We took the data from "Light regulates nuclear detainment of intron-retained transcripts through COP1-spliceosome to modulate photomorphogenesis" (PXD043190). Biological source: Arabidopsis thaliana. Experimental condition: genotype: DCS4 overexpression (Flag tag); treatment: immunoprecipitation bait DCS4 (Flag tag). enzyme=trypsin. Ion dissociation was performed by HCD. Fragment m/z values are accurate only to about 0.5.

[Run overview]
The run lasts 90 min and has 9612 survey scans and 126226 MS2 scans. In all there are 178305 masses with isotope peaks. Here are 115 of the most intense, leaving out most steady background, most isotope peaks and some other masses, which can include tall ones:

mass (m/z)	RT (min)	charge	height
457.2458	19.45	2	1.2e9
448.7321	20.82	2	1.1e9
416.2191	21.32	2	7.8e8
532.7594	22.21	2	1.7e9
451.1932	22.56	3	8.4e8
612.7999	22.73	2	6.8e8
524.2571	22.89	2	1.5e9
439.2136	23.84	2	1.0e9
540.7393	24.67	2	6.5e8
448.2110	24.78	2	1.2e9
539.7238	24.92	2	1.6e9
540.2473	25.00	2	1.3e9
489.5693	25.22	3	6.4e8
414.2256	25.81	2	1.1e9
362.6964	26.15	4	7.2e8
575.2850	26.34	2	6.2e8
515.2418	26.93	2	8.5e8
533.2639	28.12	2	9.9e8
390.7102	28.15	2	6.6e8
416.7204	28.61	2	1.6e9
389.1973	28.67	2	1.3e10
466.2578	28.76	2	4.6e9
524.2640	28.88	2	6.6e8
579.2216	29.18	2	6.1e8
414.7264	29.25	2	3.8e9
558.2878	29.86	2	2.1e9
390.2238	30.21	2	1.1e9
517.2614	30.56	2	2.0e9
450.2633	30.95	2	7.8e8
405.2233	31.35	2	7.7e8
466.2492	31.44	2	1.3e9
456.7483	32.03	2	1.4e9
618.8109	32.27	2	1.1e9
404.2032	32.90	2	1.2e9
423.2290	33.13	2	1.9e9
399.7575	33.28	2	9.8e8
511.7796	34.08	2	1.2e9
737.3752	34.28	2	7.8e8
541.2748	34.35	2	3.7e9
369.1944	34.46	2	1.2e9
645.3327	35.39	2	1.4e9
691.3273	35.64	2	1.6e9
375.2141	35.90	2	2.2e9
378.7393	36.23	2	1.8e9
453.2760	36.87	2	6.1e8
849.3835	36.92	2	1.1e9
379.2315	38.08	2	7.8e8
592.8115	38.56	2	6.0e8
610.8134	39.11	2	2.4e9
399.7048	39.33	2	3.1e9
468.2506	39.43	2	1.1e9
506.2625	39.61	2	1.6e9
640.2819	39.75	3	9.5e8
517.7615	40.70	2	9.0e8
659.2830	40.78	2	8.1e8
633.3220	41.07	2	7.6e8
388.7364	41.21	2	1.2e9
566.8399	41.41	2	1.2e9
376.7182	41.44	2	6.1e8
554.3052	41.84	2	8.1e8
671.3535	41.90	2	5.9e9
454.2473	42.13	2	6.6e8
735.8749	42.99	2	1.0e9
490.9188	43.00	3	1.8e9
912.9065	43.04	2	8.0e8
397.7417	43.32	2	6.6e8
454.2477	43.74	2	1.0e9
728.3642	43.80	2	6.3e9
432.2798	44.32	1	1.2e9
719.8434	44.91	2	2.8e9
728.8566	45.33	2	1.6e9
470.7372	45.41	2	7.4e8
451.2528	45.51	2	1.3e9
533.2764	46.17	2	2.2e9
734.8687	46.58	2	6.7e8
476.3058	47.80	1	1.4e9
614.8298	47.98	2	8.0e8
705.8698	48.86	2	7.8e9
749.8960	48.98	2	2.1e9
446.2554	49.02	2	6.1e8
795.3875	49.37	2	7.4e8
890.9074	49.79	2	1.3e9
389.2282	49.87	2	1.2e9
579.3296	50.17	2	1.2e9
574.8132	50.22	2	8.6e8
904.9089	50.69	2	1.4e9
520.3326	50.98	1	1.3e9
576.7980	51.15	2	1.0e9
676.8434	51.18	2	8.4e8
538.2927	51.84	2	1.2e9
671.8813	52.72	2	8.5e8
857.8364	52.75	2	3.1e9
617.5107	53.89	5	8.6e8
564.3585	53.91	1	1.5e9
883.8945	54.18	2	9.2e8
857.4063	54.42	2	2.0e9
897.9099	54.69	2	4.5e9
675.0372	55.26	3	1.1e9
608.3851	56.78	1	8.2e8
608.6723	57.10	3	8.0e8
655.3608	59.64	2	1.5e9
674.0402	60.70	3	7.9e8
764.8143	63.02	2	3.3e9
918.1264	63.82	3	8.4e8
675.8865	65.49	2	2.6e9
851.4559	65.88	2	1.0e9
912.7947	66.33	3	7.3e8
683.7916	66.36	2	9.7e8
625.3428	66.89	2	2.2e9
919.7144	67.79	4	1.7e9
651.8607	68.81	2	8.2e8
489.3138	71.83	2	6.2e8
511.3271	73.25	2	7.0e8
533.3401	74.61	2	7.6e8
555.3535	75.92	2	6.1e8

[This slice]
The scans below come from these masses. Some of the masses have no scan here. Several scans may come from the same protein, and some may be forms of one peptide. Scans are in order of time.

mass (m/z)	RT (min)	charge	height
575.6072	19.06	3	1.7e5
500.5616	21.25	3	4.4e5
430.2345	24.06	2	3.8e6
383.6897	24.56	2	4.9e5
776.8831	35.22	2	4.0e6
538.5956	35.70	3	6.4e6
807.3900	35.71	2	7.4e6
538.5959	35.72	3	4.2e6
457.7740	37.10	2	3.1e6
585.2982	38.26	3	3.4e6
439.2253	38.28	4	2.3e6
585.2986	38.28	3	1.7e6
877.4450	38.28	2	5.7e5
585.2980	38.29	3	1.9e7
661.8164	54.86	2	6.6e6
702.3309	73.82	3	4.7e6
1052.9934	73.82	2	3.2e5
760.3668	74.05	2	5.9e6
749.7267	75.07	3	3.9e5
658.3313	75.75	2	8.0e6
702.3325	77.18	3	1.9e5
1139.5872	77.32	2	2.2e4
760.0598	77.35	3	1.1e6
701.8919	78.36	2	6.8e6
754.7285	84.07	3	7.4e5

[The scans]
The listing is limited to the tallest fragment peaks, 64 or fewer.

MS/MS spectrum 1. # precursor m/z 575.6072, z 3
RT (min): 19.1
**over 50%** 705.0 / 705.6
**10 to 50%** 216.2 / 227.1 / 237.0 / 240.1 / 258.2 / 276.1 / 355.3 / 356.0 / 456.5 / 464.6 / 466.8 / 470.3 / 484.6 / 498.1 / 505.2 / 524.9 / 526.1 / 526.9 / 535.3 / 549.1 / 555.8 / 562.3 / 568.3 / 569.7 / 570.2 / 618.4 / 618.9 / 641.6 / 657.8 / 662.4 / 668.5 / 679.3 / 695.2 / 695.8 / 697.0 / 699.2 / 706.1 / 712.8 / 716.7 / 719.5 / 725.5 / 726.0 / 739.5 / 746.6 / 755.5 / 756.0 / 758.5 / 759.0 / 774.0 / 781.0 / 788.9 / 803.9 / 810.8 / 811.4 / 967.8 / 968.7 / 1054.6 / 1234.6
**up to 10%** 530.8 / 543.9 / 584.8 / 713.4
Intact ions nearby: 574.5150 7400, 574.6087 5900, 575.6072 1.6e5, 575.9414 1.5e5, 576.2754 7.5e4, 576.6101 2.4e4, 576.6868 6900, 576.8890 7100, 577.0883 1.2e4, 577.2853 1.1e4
Peptide: NTTPEKSPEHVNDEK (90%)
Source protein: Rab-GAP TBC domain-containing protein (AXX17_At3g49570, A0A178V6P5)
What each peak is: 216.2 -> b2, 258.2 -> y2-H2O, 276.1 -> y2, 505.2 -> y4, 569.7 -> precursor-H2O+++, 705.0 -> y12++, 725.5 -> b13++, 755.5 -> y13++, 758.5 -> b7, 967.8 -> y8, 968.7 -> y8 13C, 1054.6 -> y9

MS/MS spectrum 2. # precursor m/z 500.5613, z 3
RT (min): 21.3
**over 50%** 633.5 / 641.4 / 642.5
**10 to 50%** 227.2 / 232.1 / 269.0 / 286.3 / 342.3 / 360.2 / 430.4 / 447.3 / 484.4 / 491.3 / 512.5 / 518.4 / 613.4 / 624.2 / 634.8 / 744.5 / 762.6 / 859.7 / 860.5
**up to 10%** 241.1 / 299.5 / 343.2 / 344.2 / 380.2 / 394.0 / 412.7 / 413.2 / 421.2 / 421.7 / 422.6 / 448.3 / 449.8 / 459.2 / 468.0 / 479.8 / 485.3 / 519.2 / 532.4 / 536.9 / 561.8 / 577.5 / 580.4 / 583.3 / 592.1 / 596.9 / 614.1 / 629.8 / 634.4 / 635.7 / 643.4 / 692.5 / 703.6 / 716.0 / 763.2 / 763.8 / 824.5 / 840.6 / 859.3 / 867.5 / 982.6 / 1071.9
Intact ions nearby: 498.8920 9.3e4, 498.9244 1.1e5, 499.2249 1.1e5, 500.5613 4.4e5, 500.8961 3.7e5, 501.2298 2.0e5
Peptide: REPEEPEDASQGR (99%)
Source protein: Peptidyl-prolyl cis-trans isomerase CYP71 (CYP71, Q8W4D0)
What each peak is: 232.1 -> y2, 286.3 -> b2, 342.3 -> y3-H2O, 360.2 -> y3, 430.4 -> y8++, 447.3 -> y4, 448.3 -> y4 13C, 484.4 -> a4, 512.5 -> b4, 518.4 -> y5, 633.5 -> y6, 634.4 -> y6 13C, 634.8 -> b11++, 641.4 -> b5, 642.5 -> b5 13C, 744.5 -> y7-H2O, 762.6 -> y7, 859.7 -> y8, 867.5 -> b7, 982.6 -> b8

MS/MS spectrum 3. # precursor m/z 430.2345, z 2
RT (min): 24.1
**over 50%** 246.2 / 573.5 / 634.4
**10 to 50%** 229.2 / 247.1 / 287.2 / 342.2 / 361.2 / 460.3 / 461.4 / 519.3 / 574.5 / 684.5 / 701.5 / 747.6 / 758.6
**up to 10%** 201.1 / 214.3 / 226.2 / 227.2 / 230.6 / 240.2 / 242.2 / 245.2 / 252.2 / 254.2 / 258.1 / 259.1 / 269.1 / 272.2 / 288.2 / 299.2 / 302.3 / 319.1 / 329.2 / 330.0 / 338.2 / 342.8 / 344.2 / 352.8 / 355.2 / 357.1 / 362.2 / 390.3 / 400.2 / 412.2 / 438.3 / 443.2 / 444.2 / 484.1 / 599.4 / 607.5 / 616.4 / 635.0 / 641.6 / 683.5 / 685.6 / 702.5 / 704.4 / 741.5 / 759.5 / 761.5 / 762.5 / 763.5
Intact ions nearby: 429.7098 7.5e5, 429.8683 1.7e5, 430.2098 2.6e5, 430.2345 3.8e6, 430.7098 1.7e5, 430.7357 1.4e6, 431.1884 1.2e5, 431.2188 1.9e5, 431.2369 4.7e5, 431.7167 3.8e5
Peptide: TGQIVDAR (99%)
Source protein: Iron-sulfur cluster assembly protein 1 (ISU1, O49627)
What each peak is: 229.2 -> y2-NH3, 246.2 -> y2, 259.1 -> a3, 269.1 -> b3-H2O, 287.2 -> b3, 342.2 -> y6-H2O++, 344.2 -> y3-NH3, 361.2 -> y3, 362.2 -> y3 13C, 400.2 -> b4, 443.2 -> y4-NH3, 460.3 -> y4, 461.4 -> y4 13C, 573.5 -> y5, 574.5 -> y5 13C, 683.5 -> y6-H2O, 684.5 -> y6-NH3, 685.6 -> y6-NH3 13C, 701.5 -> y6, 702.5 -> y6 13C, 758.6 -> y7, 759.5 -> y7 13C

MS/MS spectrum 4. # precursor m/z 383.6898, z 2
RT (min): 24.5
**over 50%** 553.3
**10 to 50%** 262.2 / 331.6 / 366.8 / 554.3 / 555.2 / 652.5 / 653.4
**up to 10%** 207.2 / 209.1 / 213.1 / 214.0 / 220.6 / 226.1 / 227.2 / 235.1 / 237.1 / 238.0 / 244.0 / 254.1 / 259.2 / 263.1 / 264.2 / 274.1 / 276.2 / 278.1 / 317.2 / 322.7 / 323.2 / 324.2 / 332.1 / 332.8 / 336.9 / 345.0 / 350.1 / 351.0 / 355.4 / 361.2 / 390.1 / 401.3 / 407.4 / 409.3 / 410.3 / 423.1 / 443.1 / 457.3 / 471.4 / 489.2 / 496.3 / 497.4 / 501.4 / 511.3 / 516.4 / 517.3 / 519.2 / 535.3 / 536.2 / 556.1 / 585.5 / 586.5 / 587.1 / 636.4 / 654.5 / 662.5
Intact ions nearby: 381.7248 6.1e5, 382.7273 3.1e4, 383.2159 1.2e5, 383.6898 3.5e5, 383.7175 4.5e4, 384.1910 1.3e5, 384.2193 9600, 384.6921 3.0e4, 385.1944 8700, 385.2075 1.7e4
Peptide: NVGSFDK (98%)
Source protein: Iron-sulfur cluster assembly protein 1 (ISU1, O49627) (or a close relative)
What each peak is: 254.1 -> b3-NH3, 262.2 -> y2, 409.3 -> y3, 496.3 -> y4, 497.4 -> y4 13C, 535.3 -> y5-H2O, 553.3 -> y5, 554.3 -> y5 13C, 652.5 -> y6

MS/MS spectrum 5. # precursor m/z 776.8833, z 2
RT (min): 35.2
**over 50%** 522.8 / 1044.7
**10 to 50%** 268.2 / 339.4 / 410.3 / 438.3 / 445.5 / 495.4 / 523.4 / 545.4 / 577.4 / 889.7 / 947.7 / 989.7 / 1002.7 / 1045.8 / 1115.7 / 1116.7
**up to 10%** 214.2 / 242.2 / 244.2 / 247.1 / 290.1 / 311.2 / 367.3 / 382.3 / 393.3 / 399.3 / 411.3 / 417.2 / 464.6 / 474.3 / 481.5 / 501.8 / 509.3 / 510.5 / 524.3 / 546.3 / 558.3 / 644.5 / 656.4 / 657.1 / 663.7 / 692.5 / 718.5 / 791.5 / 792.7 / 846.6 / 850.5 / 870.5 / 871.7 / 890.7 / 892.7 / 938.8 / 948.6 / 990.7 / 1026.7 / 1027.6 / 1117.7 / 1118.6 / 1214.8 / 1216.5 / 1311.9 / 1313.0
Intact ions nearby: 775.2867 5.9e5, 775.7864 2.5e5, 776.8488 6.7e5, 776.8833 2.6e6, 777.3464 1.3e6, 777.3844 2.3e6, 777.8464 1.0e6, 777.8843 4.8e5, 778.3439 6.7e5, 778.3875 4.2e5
Peptide: VAAPVAPPSADSAEDR (99%)
Source protein: Omega-6 fatty acid desaturase, chloroplastic (FAD6, P46312)
What each peak is: 214.2 -> a3, 242.2 -> b3, 311.2 -> a4, 339.4 -> b4, 410.3 -> a5, 438.3 -> b5, 481.5 -> a6, 509.3 -> b6, 510.5 -> b6 13C, 522.8 -> y10++, 577.4 -> y5, 692.5 -> y6, 850.5 -> y8, 947.7 -> y9, 948.6 -> y9 13C, 1026.7 -> y10-H2O, 1044.7 -> y10, 1045.8 -> y10 13C, 1115.7 -> y11, 1214.8 -> y12, 1311.9 -> y13, 1313.0 -> y13 13C

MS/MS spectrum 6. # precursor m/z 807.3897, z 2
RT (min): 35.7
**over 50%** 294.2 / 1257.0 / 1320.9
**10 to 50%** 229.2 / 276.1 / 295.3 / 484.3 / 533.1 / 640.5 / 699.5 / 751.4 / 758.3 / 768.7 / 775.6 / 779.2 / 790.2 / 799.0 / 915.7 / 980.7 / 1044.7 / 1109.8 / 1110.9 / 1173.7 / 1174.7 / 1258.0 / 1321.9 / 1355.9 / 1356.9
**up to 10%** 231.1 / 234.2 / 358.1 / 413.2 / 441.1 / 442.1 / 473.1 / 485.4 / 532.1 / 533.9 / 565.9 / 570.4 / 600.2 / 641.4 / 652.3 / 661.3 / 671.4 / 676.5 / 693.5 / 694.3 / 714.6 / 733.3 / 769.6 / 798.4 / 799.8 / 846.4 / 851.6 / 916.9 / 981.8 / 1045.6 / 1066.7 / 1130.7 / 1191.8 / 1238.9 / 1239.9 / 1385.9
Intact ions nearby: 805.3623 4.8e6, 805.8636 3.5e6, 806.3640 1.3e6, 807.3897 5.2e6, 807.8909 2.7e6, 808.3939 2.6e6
Peptide: GHVFEEM[Oxidation]QRPGTPL (99%)
Source protein: Elongation factor 2 (LOS1, Q9ASR1)
What each peak is: 229.2 -> y2, 276.1 -> b3-H2O, 294.2 -> b3, 441.1 -> b4, 484.3 -> y5, 565.9 -> b9++, 570.4 -> b5, 640.5 -> y6, 671.4 -> a6, 693.5 -> b12++, 699.5 -> b6, 768.7 -> y7, 769.6 -> y7 13C, 779.2 -> y13++, 798.4 -> precursor-H2O++, 846.4 -> b7, 915.7 -> y8, 1044.7 -> y9, 1045.6 -> y9 13C, 1130.7 -> b9, 1173.7 -> y10, 1174.7 -> y10 13C, 1320.9 -> y11, 1321.9 -> y11 13C, 1385.9 -> b12

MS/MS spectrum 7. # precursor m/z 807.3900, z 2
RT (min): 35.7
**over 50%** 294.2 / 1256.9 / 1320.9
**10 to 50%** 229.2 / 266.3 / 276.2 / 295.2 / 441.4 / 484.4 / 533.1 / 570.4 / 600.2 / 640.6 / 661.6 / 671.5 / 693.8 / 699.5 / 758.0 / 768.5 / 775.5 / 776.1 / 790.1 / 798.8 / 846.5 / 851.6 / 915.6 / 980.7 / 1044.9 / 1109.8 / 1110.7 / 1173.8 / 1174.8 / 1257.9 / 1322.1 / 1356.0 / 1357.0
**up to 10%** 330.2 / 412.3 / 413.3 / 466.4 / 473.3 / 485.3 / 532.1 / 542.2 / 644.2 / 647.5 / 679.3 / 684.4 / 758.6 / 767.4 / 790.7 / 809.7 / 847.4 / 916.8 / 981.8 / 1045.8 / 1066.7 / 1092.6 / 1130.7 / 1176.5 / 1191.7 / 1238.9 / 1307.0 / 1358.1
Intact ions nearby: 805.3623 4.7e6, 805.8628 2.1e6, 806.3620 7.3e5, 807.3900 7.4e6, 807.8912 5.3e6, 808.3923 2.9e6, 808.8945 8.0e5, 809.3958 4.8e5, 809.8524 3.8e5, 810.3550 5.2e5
Same precursor as scan 6 and at about the same time. The peaks in common include that scan's y2, y5, y6, y7, y8, y9, y10 and y11.
Peptide: GHVFEEM[Oxidation]QRPGTPL (99%)
Source protein: Elongation factor 2 (LOS1, Q9ASR1)
What each peak is: 229.2 -> y2, 266.3 -> a3, 276.2 -> b3-H2O, 294.2 -> b3, 330.2 -> y3, 413.3 -> a4, 441.4 -> b4, 466.4 -> y5-H2O, 484.4 -> y5, 542.2 -> a5, 570.4 -> b5, 640.6 -> y6, 671.5 -> a6, 699.5 -> b6, 768.5 -> y7, 798.8 -> precursor-H2O++, 846.5 -> b7, 847.4 -> b7 13C, 915.6 -> y8, 1044.9 -> y9, 1045.8 -> y9 13C, 1130.7 -> b9, 1173.8 -> y10, 1174.8 -> y10 13C, 1320.9 -> y11, 1322.1 -> y11 13C

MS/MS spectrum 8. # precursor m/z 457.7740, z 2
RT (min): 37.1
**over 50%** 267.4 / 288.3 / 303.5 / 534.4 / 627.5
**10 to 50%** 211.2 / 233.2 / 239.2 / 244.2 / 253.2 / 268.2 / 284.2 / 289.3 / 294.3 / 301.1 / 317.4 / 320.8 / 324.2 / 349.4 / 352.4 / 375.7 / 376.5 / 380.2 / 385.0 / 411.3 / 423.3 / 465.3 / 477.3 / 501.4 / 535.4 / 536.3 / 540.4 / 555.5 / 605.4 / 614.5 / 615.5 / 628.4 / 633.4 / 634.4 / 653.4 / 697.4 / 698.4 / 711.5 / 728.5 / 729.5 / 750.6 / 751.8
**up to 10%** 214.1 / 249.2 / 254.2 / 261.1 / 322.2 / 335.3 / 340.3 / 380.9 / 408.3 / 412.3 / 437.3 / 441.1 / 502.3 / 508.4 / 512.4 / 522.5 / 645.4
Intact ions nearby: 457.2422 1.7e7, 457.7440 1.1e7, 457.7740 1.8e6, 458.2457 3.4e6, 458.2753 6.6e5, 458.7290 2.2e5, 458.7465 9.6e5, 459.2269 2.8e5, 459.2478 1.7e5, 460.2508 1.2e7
Peptide: no confident match

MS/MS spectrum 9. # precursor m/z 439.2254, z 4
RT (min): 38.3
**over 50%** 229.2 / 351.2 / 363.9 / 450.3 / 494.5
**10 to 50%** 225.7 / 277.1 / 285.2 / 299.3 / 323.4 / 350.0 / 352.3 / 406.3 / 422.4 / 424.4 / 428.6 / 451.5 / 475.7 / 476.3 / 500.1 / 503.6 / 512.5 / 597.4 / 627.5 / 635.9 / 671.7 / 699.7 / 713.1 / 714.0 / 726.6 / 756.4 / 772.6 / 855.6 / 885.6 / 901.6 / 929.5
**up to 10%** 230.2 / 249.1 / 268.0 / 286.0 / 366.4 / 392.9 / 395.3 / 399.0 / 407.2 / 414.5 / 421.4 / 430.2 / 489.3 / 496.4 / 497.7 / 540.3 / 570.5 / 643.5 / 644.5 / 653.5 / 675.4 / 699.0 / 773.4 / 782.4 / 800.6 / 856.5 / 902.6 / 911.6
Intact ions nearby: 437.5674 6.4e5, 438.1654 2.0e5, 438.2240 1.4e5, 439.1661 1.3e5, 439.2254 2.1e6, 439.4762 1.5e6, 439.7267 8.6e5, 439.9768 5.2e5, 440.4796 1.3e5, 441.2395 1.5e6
Peptide: RGHVFEEMQRPGTPL (99%)
Source protein: Elongation factor 2 (LOS1, Q9ASR1)
What each peak is: 225.7 -> b4++, 229.2 -> y2, 299.3 -> b5++, 323.4 -> a3, 351.2 -> b3, 352.3 -> b3 13C, 363.9 -> b6++, 428.6 -> b7++, 450.3 -> b4 or y8++, 570.5 -> y10-H2O++, 597.4 -> b5, 635.9 -> b10++, 675.4 -> b11-H2O++, 713.1 -> b12++, 726.6 -> b6

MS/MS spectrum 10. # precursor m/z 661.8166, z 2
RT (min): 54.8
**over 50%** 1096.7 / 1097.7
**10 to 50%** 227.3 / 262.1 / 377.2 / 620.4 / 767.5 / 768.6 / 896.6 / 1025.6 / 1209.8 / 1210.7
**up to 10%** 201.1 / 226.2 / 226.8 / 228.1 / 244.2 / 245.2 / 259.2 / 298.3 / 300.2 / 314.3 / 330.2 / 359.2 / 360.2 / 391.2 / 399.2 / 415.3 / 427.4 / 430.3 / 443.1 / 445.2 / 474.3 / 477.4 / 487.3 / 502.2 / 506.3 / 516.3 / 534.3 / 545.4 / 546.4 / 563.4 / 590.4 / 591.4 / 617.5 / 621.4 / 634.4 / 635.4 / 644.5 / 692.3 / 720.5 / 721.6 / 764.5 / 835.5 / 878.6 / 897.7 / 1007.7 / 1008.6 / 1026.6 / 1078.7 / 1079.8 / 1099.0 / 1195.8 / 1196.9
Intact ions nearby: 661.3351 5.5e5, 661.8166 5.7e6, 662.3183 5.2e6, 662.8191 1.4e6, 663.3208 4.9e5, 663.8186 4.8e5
Peptide: ILAEEFGWDKD (99%)
Source protein: Elongation factor 2 (LOS1, Q9ASR1)
What each peak is: 227.3 -> b2, 244.2 -> y2-H2O, 262.1 -> y2, 298.3 -> b3, 359.2 -> y3-H2O, 377.2 -> y3, 427.4 -> b4, 545.4 -> y4-H2O, 563.4 -> y4, 620.4 -> y5, 621.4 -> y5 13C, 767.5 -> y6, 768.6 -> y6 13C, 878.6 -> y7-H2O, 896.6 -> y7, 897.7 -> y7 13C, 1007.7 -> y8-H2O, 1025.6 -> y8, 1026.6 -> y8 13C, 1078.7 -> y9-H2O, 1079.8 -> y9-H2O 13C, 1096.7 -> y9, 1097.7 -> y9 13C, 1209.8 -> y10, 1210.7 -> y10 13C

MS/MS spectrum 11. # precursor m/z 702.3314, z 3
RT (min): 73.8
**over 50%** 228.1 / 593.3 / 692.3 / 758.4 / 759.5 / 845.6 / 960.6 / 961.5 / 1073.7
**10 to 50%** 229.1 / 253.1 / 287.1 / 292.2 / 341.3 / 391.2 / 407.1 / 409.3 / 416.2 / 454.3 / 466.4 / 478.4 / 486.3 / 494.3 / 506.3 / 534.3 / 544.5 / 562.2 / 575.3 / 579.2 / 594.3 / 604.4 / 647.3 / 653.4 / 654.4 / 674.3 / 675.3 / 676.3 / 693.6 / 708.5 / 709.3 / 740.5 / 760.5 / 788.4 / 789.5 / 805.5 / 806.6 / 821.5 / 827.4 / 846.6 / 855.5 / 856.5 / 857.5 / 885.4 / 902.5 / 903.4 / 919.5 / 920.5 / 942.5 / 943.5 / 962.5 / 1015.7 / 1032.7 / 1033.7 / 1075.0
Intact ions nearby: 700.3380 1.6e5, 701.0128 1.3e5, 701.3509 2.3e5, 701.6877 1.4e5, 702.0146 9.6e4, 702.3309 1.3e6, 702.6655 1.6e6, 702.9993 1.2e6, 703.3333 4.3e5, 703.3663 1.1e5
Peptide: DGNEYLINLIDSPGHVDFS (99%)
Source protein: Elongation factor 2 (LOS1, Q9ASR1)
What each peak is: 253.1 -> y2, 287.1 -> b3, 416.2 -> b4, 562.2 -> b5-NH3, 579.2 -> b5, 604.4 -> y5, 674.3 -> b6-H2O or b12++, 692.3 -> b6, 758.4 -> y7, 788.4 -> b7-NH3, 805.5 -> b7, 827.4 -> y8-H2O, 845.6 -> y8 or y15++, 919.5 -> b8, 960.6 -> y9, 1032.7 -> b9, 1033.7 -> b9 13C, 1073.7 -> y10

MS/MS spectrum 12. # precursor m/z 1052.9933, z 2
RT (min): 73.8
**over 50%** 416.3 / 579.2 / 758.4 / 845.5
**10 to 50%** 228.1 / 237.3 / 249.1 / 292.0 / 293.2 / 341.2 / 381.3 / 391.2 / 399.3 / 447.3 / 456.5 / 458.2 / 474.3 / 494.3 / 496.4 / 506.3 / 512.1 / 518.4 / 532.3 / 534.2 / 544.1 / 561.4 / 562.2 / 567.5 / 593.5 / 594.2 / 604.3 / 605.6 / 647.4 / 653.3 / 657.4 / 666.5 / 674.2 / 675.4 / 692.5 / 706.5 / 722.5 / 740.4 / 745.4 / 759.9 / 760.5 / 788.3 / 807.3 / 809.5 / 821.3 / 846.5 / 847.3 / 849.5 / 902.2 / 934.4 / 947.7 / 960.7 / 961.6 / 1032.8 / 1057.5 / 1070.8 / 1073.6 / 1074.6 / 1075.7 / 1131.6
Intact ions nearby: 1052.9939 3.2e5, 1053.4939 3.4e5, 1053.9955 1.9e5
Same neutral mass as scan 11, in a different charge state and at about the same time. Shared peaks include that scan's b4, b5, b6, b9, y5, y7, y9 and y10.
Peptide: DGNEYLINLIDSPGHVDFS (99%)
Source protein: Elongation factor 2 (LOS1, Q9ASR1)
What each peak is: 399.3 -> b4-NH3, 416.3 -> b4, 561.4 -> b5-H2O, 579.2 -> b5, 604.3 -> y5, 675.4 -> b6-NH3, 692.5 -> b6, 740.4 -> y7-H2O, 758.4 -> y7, 788.3 -> b7-NH3, 845.5 -> y8, 846.5 -> y8 13C, 960.7 -> y9, 961.6 -> y9 13C, 1032.8 -> b9, 1073.6 -> y10, 1074.6 -> y10 13C

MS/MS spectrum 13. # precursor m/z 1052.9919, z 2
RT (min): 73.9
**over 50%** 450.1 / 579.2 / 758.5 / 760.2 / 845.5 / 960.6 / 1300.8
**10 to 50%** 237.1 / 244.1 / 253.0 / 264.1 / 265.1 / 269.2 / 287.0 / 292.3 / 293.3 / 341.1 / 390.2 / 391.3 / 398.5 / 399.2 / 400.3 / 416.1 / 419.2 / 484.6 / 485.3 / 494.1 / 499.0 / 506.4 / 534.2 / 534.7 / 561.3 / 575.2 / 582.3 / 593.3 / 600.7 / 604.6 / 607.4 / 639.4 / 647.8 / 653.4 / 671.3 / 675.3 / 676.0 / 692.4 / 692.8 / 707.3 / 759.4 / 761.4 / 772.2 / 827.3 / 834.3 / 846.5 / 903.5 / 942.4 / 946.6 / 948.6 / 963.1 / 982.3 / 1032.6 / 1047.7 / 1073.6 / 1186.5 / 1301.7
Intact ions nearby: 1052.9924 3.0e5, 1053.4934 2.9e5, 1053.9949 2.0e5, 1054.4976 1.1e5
Same precursor as scan 12 and at about the same time. Recurring here: that scan's b4, b5, b6, b9, y7, y8, y9 and y10.
Peptide: DGNEYLINLIDSPGHVDFS (99%)
Source protein: Elongation factor 2 (LOS1, Q9ASR1)
What each peak is: 269.2 -> b3-H2O, 287.0 -> b3, 399.2 -> b4-NH3, 416.1 -> b4, 561.3 -> b5-H2O, 579.2 -> b5, 675.3 -> b6-NH3, 692.4 -> b6, 758.5 -> y7, 759.4 -> y7 13C, 845.5 -> y8, 846.5 -> y8 13C, 960.6 -> y9, 1032.6 -> b9, 1073.6 -> y10, 1186.5 -> y11, 1300.8 -> y12, 1301.7 -> y12 13C

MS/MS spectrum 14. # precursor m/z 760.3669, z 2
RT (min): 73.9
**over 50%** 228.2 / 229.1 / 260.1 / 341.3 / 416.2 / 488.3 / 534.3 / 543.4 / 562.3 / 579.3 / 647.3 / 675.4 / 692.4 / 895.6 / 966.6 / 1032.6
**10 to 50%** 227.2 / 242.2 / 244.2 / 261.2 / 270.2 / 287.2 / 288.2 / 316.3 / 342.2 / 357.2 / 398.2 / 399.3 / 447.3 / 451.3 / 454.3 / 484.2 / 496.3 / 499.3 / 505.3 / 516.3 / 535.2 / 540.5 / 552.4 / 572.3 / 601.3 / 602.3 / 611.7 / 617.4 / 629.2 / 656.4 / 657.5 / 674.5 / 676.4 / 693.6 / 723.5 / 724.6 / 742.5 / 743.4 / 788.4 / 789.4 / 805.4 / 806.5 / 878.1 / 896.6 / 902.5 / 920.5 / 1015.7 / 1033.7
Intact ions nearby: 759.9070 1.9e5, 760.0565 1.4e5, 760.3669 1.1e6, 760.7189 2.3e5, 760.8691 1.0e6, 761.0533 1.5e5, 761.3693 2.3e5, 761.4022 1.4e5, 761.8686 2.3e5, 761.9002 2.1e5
Against scan 13, this peptide measures about 585.25 Da lighter. The peaks in common include that scan's b3, b4, b5, b6 and b9. Shifted by that mass: scan 13's y8 to 260.1 (y3 here), y10 to 488.3 (y5 here), y11 to 601.3 (y6 here).
Peptide: DGNEYLINLIDSPG (99%)
Source protein: Elongation factor 2 (LOS1, Q9ASR1)
What each peak is: 242.2 -> y3-H2O, 260.1 -> y3, 270.2 -> b3-NH3, 287.2 -> b3, 398.2 -> b4-H2O, 416.2 -> b4, 488.3 -> y5, 579.3 -> b5, 601.3 -> y6, 675.4 -> b6-NH3, 676.4 -> b6-NH3 13C, 692.4 -> b6, 788.4 -> b7-NH3, 805.4 -> b7, 1032.6 -> b9, 1033.7 -> b9 13C

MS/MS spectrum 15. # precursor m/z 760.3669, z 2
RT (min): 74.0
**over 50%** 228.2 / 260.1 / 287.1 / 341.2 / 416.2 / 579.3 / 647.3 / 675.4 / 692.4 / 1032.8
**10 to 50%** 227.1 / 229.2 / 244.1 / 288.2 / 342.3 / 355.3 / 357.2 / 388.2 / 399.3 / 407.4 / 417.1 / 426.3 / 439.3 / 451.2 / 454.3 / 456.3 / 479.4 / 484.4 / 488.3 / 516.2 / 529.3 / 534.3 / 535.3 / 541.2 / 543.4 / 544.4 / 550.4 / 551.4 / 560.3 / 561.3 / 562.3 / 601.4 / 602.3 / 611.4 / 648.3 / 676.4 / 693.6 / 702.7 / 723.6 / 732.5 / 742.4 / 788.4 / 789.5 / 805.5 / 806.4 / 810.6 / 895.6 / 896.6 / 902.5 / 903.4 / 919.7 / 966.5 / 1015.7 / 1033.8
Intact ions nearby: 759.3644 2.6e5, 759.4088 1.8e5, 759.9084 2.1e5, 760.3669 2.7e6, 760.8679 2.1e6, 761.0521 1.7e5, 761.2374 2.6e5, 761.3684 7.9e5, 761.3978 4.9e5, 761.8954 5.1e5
Same precursor as scan 14 and at about the same time. The peaks in common include that scan's b3, b4, b5, b6, b7, y3, y5 and y6.
Peptide: DGNEYLINLIDSPG (99%)
Source protein: Elongation factor 2 (LOS1, Q9ASR1)
What each peak is: 260.1 -> y3, 287.1 -> b3, 388.2 -> a4, 416.2 -> b4, 417.1 -> b4 13C, 488.3 -> y5, 561.3 -> b5-H2O, 562.3 -> b5-NH3, 579.3 -> b5, 601.4 -> y6, 692.4 -> b6, 693.6 -> b6 13C, 805.5 -> b7

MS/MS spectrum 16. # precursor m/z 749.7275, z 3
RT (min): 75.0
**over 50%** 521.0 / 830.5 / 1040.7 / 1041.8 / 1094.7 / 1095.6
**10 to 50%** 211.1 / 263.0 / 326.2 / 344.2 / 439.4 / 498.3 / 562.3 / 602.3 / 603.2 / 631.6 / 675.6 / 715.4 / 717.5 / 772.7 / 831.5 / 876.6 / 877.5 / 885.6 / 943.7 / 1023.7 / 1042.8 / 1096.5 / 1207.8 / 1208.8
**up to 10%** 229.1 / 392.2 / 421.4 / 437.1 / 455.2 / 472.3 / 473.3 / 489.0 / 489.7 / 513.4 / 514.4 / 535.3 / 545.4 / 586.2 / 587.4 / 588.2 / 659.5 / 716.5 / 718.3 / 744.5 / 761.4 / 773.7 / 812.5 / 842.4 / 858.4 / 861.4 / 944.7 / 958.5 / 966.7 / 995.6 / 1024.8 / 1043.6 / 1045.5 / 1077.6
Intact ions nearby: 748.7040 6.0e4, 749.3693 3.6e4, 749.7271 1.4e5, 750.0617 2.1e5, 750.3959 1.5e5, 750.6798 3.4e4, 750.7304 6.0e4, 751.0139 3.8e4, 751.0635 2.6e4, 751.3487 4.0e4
Peptide: KPFVSTTDFAIPIIDFEGLH (99%)
Source protein: 1-aminocyclopropane-1-carboxylate oxidase homolog 6 (At1g04350, P93824)
What each peak is: 521.0 -> y9++, 717.5 -> y6, 718.3 -> y6 13C, 761.4 -> b7, 812.5 -> y7-H2O, 830.5 -> y7, 831.5 -> y7 13C, 876.6 -> b8, 877.5 -> b8 13C, 943.7 -> y8, 944.7 -> y8 13C, 1023.7 -> b9, 1024.8 -> b9 13C, 1040.7 -> y9, 1094.7 -> b10, 1095.6 -> b10 13C, 1207.8 -> b11

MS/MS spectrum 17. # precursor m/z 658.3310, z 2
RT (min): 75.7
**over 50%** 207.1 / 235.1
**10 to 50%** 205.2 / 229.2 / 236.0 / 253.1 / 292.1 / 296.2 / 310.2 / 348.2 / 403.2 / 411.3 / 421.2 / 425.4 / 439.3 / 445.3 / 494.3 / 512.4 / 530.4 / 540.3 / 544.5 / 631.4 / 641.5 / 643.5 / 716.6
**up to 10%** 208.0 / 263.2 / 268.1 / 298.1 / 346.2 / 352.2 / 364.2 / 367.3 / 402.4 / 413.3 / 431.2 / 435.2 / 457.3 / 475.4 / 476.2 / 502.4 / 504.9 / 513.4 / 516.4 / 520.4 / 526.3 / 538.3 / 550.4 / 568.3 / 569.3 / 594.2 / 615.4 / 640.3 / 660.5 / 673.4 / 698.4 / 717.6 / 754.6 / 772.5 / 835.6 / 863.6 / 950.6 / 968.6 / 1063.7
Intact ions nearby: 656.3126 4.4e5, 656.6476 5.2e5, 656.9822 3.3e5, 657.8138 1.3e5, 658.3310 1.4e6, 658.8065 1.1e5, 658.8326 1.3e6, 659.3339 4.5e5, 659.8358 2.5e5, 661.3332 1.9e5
Peptide: AYLPVVESFGFS (99%)
Source protein: Elongation factor 2 (LOS1, Q9ASR1)
What each peak is: 207.1 -> a2, 235.1 -> b2, 253.1 -> y2, 292.1 -> y3-H2O, 310.2 -> y3, 348.2 -> b3, 439.3 -> y4-H2O, 445.3 -> b4, 457.3 -> y4, 516.4 -> a5, 544.5 -> b5 or y5, 615.4 -> a6, 643.5 -> b6, 673.4 -> y6, 754.6 -> b7-H2O, 772.5 -> b7 or y7, 950.6 -> y9-H2O, 968.6 -> y9

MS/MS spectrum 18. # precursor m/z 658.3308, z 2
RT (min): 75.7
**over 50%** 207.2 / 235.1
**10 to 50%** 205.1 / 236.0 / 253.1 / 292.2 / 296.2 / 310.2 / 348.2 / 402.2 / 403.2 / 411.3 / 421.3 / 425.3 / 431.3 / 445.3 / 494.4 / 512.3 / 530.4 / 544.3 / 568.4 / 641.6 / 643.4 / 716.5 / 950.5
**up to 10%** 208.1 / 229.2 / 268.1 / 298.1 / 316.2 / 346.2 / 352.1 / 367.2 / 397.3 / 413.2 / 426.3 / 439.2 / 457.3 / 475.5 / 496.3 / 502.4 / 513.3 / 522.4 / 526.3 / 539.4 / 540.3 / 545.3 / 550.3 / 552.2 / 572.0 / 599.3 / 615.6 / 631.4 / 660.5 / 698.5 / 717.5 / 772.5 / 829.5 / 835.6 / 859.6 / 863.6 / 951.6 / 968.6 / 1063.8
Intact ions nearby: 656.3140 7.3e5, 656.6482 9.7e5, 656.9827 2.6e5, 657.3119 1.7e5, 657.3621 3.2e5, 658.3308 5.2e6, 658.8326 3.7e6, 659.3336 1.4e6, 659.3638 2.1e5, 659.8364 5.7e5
The same precursor as scan 17 and at about the same time. Shared peaks include scan 17's b2, b3, b4, b6, y2, y3, y4 and y9.
Peptide: AYLPVVESFGFS (99%)
Source protein: Elongation factor 2 (LOS1, Q9ASR1)
What each peak is: 207.2 -> a2, 235.1 -> b2, 253.1 -> y2, 310.2 -> y3, 348.2 -> b3, 439.2 -> y4-H2O, 445.3 -> b4, 457.3 -> y4, 544.3 -> y5 or b5, 643.4 -> b6, 772.5 -> b7, 859.6 -> b8, 968.6 -> y9

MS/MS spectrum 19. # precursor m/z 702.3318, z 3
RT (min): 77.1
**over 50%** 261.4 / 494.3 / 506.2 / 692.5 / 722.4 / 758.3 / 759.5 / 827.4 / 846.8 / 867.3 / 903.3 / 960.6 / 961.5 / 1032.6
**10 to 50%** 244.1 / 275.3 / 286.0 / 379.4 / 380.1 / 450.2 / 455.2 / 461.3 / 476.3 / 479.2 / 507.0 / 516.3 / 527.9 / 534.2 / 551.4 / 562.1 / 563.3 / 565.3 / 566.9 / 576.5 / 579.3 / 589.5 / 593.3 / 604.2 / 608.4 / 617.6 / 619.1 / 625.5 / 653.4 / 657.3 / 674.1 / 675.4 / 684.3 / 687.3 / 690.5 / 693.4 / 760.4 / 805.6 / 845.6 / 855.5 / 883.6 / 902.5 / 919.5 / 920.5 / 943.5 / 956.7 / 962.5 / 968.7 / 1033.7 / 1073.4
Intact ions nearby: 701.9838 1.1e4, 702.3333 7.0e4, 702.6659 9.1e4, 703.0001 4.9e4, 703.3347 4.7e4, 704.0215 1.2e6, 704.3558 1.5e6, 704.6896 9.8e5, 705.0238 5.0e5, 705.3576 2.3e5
Same precursor as scan 11, but 3 min later. Shared peaks include scan 11's b6, b7, b8, b9, y5, y7, y9 and y10.
Peptide: DGNEYLINLIDSPGHVDFS (99%)
Source protein: Elongation factor 2 (LOS1, Q9ASR1)
What each peak is: 551.4 -> a5, 579.3 -> b5, 604.2 -> y5, 692.5 -> b6, 693.4 -> b6 13C, 758.3 -> y7, 805.6 -> b7, 845.6 -> y8 or y15++, 919.5 -> b8, 960.6 -> y9, 1032.6 -> b9, 1033.7 -> b9 13C, 1073.4 -> y10

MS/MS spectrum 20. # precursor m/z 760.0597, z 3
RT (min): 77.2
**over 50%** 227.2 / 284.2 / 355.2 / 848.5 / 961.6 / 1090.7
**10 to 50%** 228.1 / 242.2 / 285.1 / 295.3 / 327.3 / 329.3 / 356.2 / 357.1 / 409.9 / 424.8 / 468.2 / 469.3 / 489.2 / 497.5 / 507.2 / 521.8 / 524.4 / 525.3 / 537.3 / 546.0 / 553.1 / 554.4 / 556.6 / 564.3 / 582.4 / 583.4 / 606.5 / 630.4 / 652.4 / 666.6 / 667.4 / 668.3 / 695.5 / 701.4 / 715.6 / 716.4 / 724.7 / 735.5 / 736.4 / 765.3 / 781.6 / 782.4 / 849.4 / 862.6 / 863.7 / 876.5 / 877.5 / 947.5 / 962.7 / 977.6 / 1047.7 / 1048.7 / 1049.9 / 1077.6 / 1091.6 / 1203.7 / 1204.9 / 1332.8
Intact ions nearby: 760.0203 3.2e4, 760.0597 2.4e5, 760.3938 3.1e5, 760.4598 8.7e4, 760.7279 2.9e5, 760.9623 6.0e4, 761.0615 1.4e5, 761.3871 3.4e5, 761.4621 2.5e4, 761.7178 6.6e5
Peptide: LLEPVYM[Oxidation]VEIQAPEGALGGIY (99%)
Source protein: Elongation factor 2 (LOS1, Q9ASR1)
What each peak is: 227.2 -> b2, 295.3 -> y2, 666.6 -> b11++, 715.6 -> b6, 862.6 -> b7, 876.5 -> y9, 947.5 -> y10, 961.6 -> b8, 962.7 -> b8 13C, 1090.7 -> b9, 1091.6 -> b9 13C, 1203.7 -> b10, 1204.9 -> b10 13C

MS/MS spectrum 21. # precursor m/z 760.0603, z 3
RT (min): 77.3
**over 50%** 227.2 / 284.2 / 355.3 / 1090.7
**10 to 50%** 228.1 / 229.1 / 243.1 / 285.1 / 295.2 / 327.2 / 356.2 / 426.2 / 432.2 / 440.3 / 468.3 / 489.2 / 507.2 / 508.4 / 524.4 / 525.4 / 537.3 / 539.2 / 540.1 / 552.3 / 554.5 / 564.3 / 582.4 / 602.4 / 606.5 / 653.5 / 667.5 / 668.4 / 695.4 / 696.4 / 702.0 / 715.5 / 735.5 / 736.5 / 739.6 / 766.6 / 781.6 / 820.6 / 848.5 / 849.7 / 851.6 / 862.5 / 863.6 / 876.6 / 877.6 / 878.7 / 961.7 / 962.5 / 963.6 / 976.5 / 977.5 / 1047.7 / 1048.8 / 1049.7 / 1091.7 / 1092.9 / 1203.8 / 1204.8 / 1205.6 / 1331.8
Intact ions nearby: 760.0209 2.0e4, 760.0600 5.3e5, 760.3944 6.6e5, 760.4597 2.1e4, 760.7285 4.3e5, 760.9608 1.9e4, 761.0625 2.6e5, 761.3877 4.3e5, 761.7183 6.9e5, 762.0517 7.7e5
The same precursor as scan 20 and at about the same time. The peaks in common include scan 20's b2, b6, b7, b8, b9, b10, y2 and y9.
Peptide: LLEPVYM[Oxidation]VEIQAPEGALGGIY (99%)
Source protein: Elongation factor 2 (LOS1, Q9ASR1)
What each peak is: 227.2 -> b2, 295.2 -> y2, 552.3 -> b5, 602.4 -> b10++, 702.0 -> b12++, 715.5 -> b6, 862.5 -> b7, 876.6 -> y9, 877.6 -> y9 13C, 961.7 -> b8, 962.5 -> b8 13C, 1090.7 -> b9, 1091.7 -> b9 13C, 1203.8 -> b10, 1204.8 -> b10 13C, 1331.8 -> b11

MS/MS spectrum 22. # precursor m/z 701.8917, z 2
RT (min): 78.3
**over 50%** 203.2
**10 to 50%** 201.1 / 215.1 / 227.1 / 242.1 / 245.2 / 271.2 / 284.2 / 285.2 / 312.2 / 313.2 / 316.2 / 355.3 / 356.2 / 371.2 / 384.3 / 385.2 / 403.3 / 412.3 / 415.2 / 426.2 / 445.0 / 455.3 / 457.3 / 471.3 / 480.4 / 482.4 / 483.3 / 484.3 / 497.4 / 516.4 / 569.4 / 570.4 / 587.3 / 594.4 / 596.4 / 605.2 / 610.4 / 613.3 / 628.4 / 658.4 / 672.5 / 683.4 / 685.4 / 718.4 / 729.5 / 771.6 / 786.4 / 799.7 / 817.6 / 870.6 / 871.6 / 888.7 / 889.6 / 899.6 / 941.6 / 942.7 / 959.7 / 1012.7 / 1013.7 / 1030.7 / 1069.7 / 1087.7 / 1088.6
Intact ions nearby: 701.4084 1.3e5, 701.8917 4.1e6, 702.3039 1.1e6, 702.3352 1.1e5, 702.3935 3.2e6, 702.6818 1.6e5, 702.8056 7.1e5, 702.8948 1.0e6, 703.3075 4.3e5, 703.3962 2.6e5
Peptide: STLTDSLVAAAGIIA (99%)
Source protein: Elongation factor 2 (LOS1, Q9ASR1)
What each peak is: 203.2 -> y2, 284.2 -> b3-H2O, 403.3 -> b4, 587.3 -> b6-H2O, 685.4 -> y8, 718.4 -> b7, 817.6 -> b8, 870.6 -> b9-H2O, 888.7 -> b9, 941.6 -> b10-H2O, 942.7 -> b10-H2O 13C, 959.7 -> b10, 1012.7 -> b11-H2O, 1030.7 -> b11, 1069.7 -> b12-H2O, 1087.7 -> b12, 1088.6 -> b12 13C

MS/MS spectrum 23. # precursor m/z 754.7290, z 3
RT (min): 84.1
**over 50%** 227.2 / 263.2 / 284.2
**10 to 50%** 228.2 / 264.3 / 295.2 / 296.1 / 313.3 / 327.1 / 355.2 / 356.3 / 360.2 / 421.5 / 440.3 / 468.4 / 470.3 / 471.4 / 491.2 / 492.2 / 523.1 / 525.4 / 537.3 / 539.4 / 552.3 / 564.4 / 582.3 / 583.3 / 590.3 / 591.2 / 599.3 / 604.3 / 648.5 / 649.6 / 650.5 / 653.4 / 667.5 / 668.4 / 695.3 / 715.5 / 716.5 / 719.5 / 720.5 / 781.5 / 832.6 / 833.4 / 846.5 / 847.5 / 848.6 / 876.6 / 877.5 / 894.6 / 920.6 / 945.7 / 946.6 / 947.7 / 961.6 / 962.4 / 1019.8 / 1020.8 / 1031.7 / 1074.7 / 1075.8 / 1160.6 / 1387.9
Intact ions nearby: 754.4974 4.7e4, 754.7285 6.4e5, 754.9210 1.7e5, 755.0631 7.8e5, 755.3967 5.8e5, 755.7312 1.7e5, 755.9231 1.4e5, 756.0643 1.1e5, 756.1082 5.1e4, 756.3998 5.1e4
Relative to scan 20, this peptide measures about 15.99 Da lighter. Recurring here: that scan's b2, b6, y2 and y9. Moved by the same mass: that scan's b7 to 846.5, b8 to 945.7, b9 to 1074.7.
Peptide: LLEPVYMVEIQAPEGALGGIY (99%)
Source protein: Elongation factor 2 (LOS1, Q9ASR1)
What each peak is: 227.2 -> b2, 295.2 -> y2, 649.6 -> b11-H2O++, 650.5 -> y7, 715.5 -> b6, 846.5 -> b7, 847.5 -> b7 13C, 876.6 -> y9, 877.5 -> y9 13C, 945.7 -> b8, 946.6 -> b8 13C, 1074.7 -> b9, 1075.8 -> b9 13C

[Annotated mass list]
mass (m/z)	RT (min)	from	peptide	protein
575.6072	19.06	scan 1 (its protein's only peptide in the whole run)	NTTPEKSPEHVNDEK	Rab-GAP TBC domain-containing protein (A0A178V6P5) (rests on one peptide)
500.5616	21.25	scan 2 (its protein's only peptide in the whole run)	REPEEPEDASQGR	CYP71 (rests on one peptide)
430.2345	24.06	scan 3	TGQIVDAR	ISU1
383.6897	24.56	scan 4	NVGSFDK	ISU1 (or a close relative)
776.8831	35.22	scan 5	VAAPVAPPSADSAEDR	FAD6
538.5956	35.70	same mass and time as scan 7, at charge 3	GHVFEEM[Oxidation]QRPGTPL	LOS1
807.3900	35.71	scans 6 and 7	GHVFEEM[Oxidation]QRPGTPL	LOS1
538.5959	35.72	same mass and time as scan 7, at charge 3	GHVFEEM[Oxidation]QRPGTPL	LOS1
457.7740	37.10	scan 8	unknown	-
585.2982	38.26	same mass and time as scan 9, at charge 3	RGHVFEEMQRPGTPL	LOS1
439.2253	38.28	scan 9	RGHVFEEMQRPGTPL	LOS1
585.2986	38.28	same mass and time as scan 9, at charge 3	RGHVFEEMQRPGTPL	LOS1
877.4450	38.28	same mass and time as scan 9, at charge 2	RGHVFEEMQRPGTPL	LOS1
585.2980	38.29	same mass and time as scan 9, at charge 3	RGHVFEEMQRPGTPL	LOS1
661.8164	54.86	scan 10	ILAEEFGWDKD	LOS1
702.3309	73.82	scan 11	DGNEYLINLIDSPGHVDFS	LOS1
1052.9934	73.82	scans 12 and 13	DGNEYLINLIDSPGHVDFS	LOS1
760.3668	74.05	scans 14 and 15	DGNEYLINLIDSPG	LOS1
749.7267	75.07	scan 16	KPFVSTTDFAIPIIDFEGLH	At1g04350
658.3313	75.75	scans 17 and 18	AYLPVVESFGFS	LOS1
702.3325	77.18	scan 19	DGNEYLINLIDSPGHVDFS	LOS1
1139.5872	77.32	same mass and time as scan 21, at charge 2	LLEPVYM[Oxidation]VEIQAPEGALGGIY	LOS1
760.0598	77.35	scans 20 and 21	LLEPVYM[Oxidation]VEIQAPEGALGGIY	LOS1
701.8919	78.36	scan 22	STLTDSLVAAAGIIA	LOS1
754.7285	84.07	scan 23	LLEPVYMVEIQAPEGALGGIY	LOS1

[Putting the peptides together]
- Scans 3 and 4: 2 peptides of Iron-sulfur cluster assembly protein 1 (ISU1, O49627). These scans cover residues 42-48 and 77-84 of its 167 residues. 1 of the peptides could also come from a close relative.
- Scans 6, 7, 9, 10, 11, 12, 13, 14, 15, 17, 18, 19, 20, 21, 22 and 23: 8 peptides of Elongation factor 2 (LOS1, Q9ASR1). These scans cover residues 33-47, 94-112, 619-629, 725-745, 752-766 and 771-782 of its 843 residues.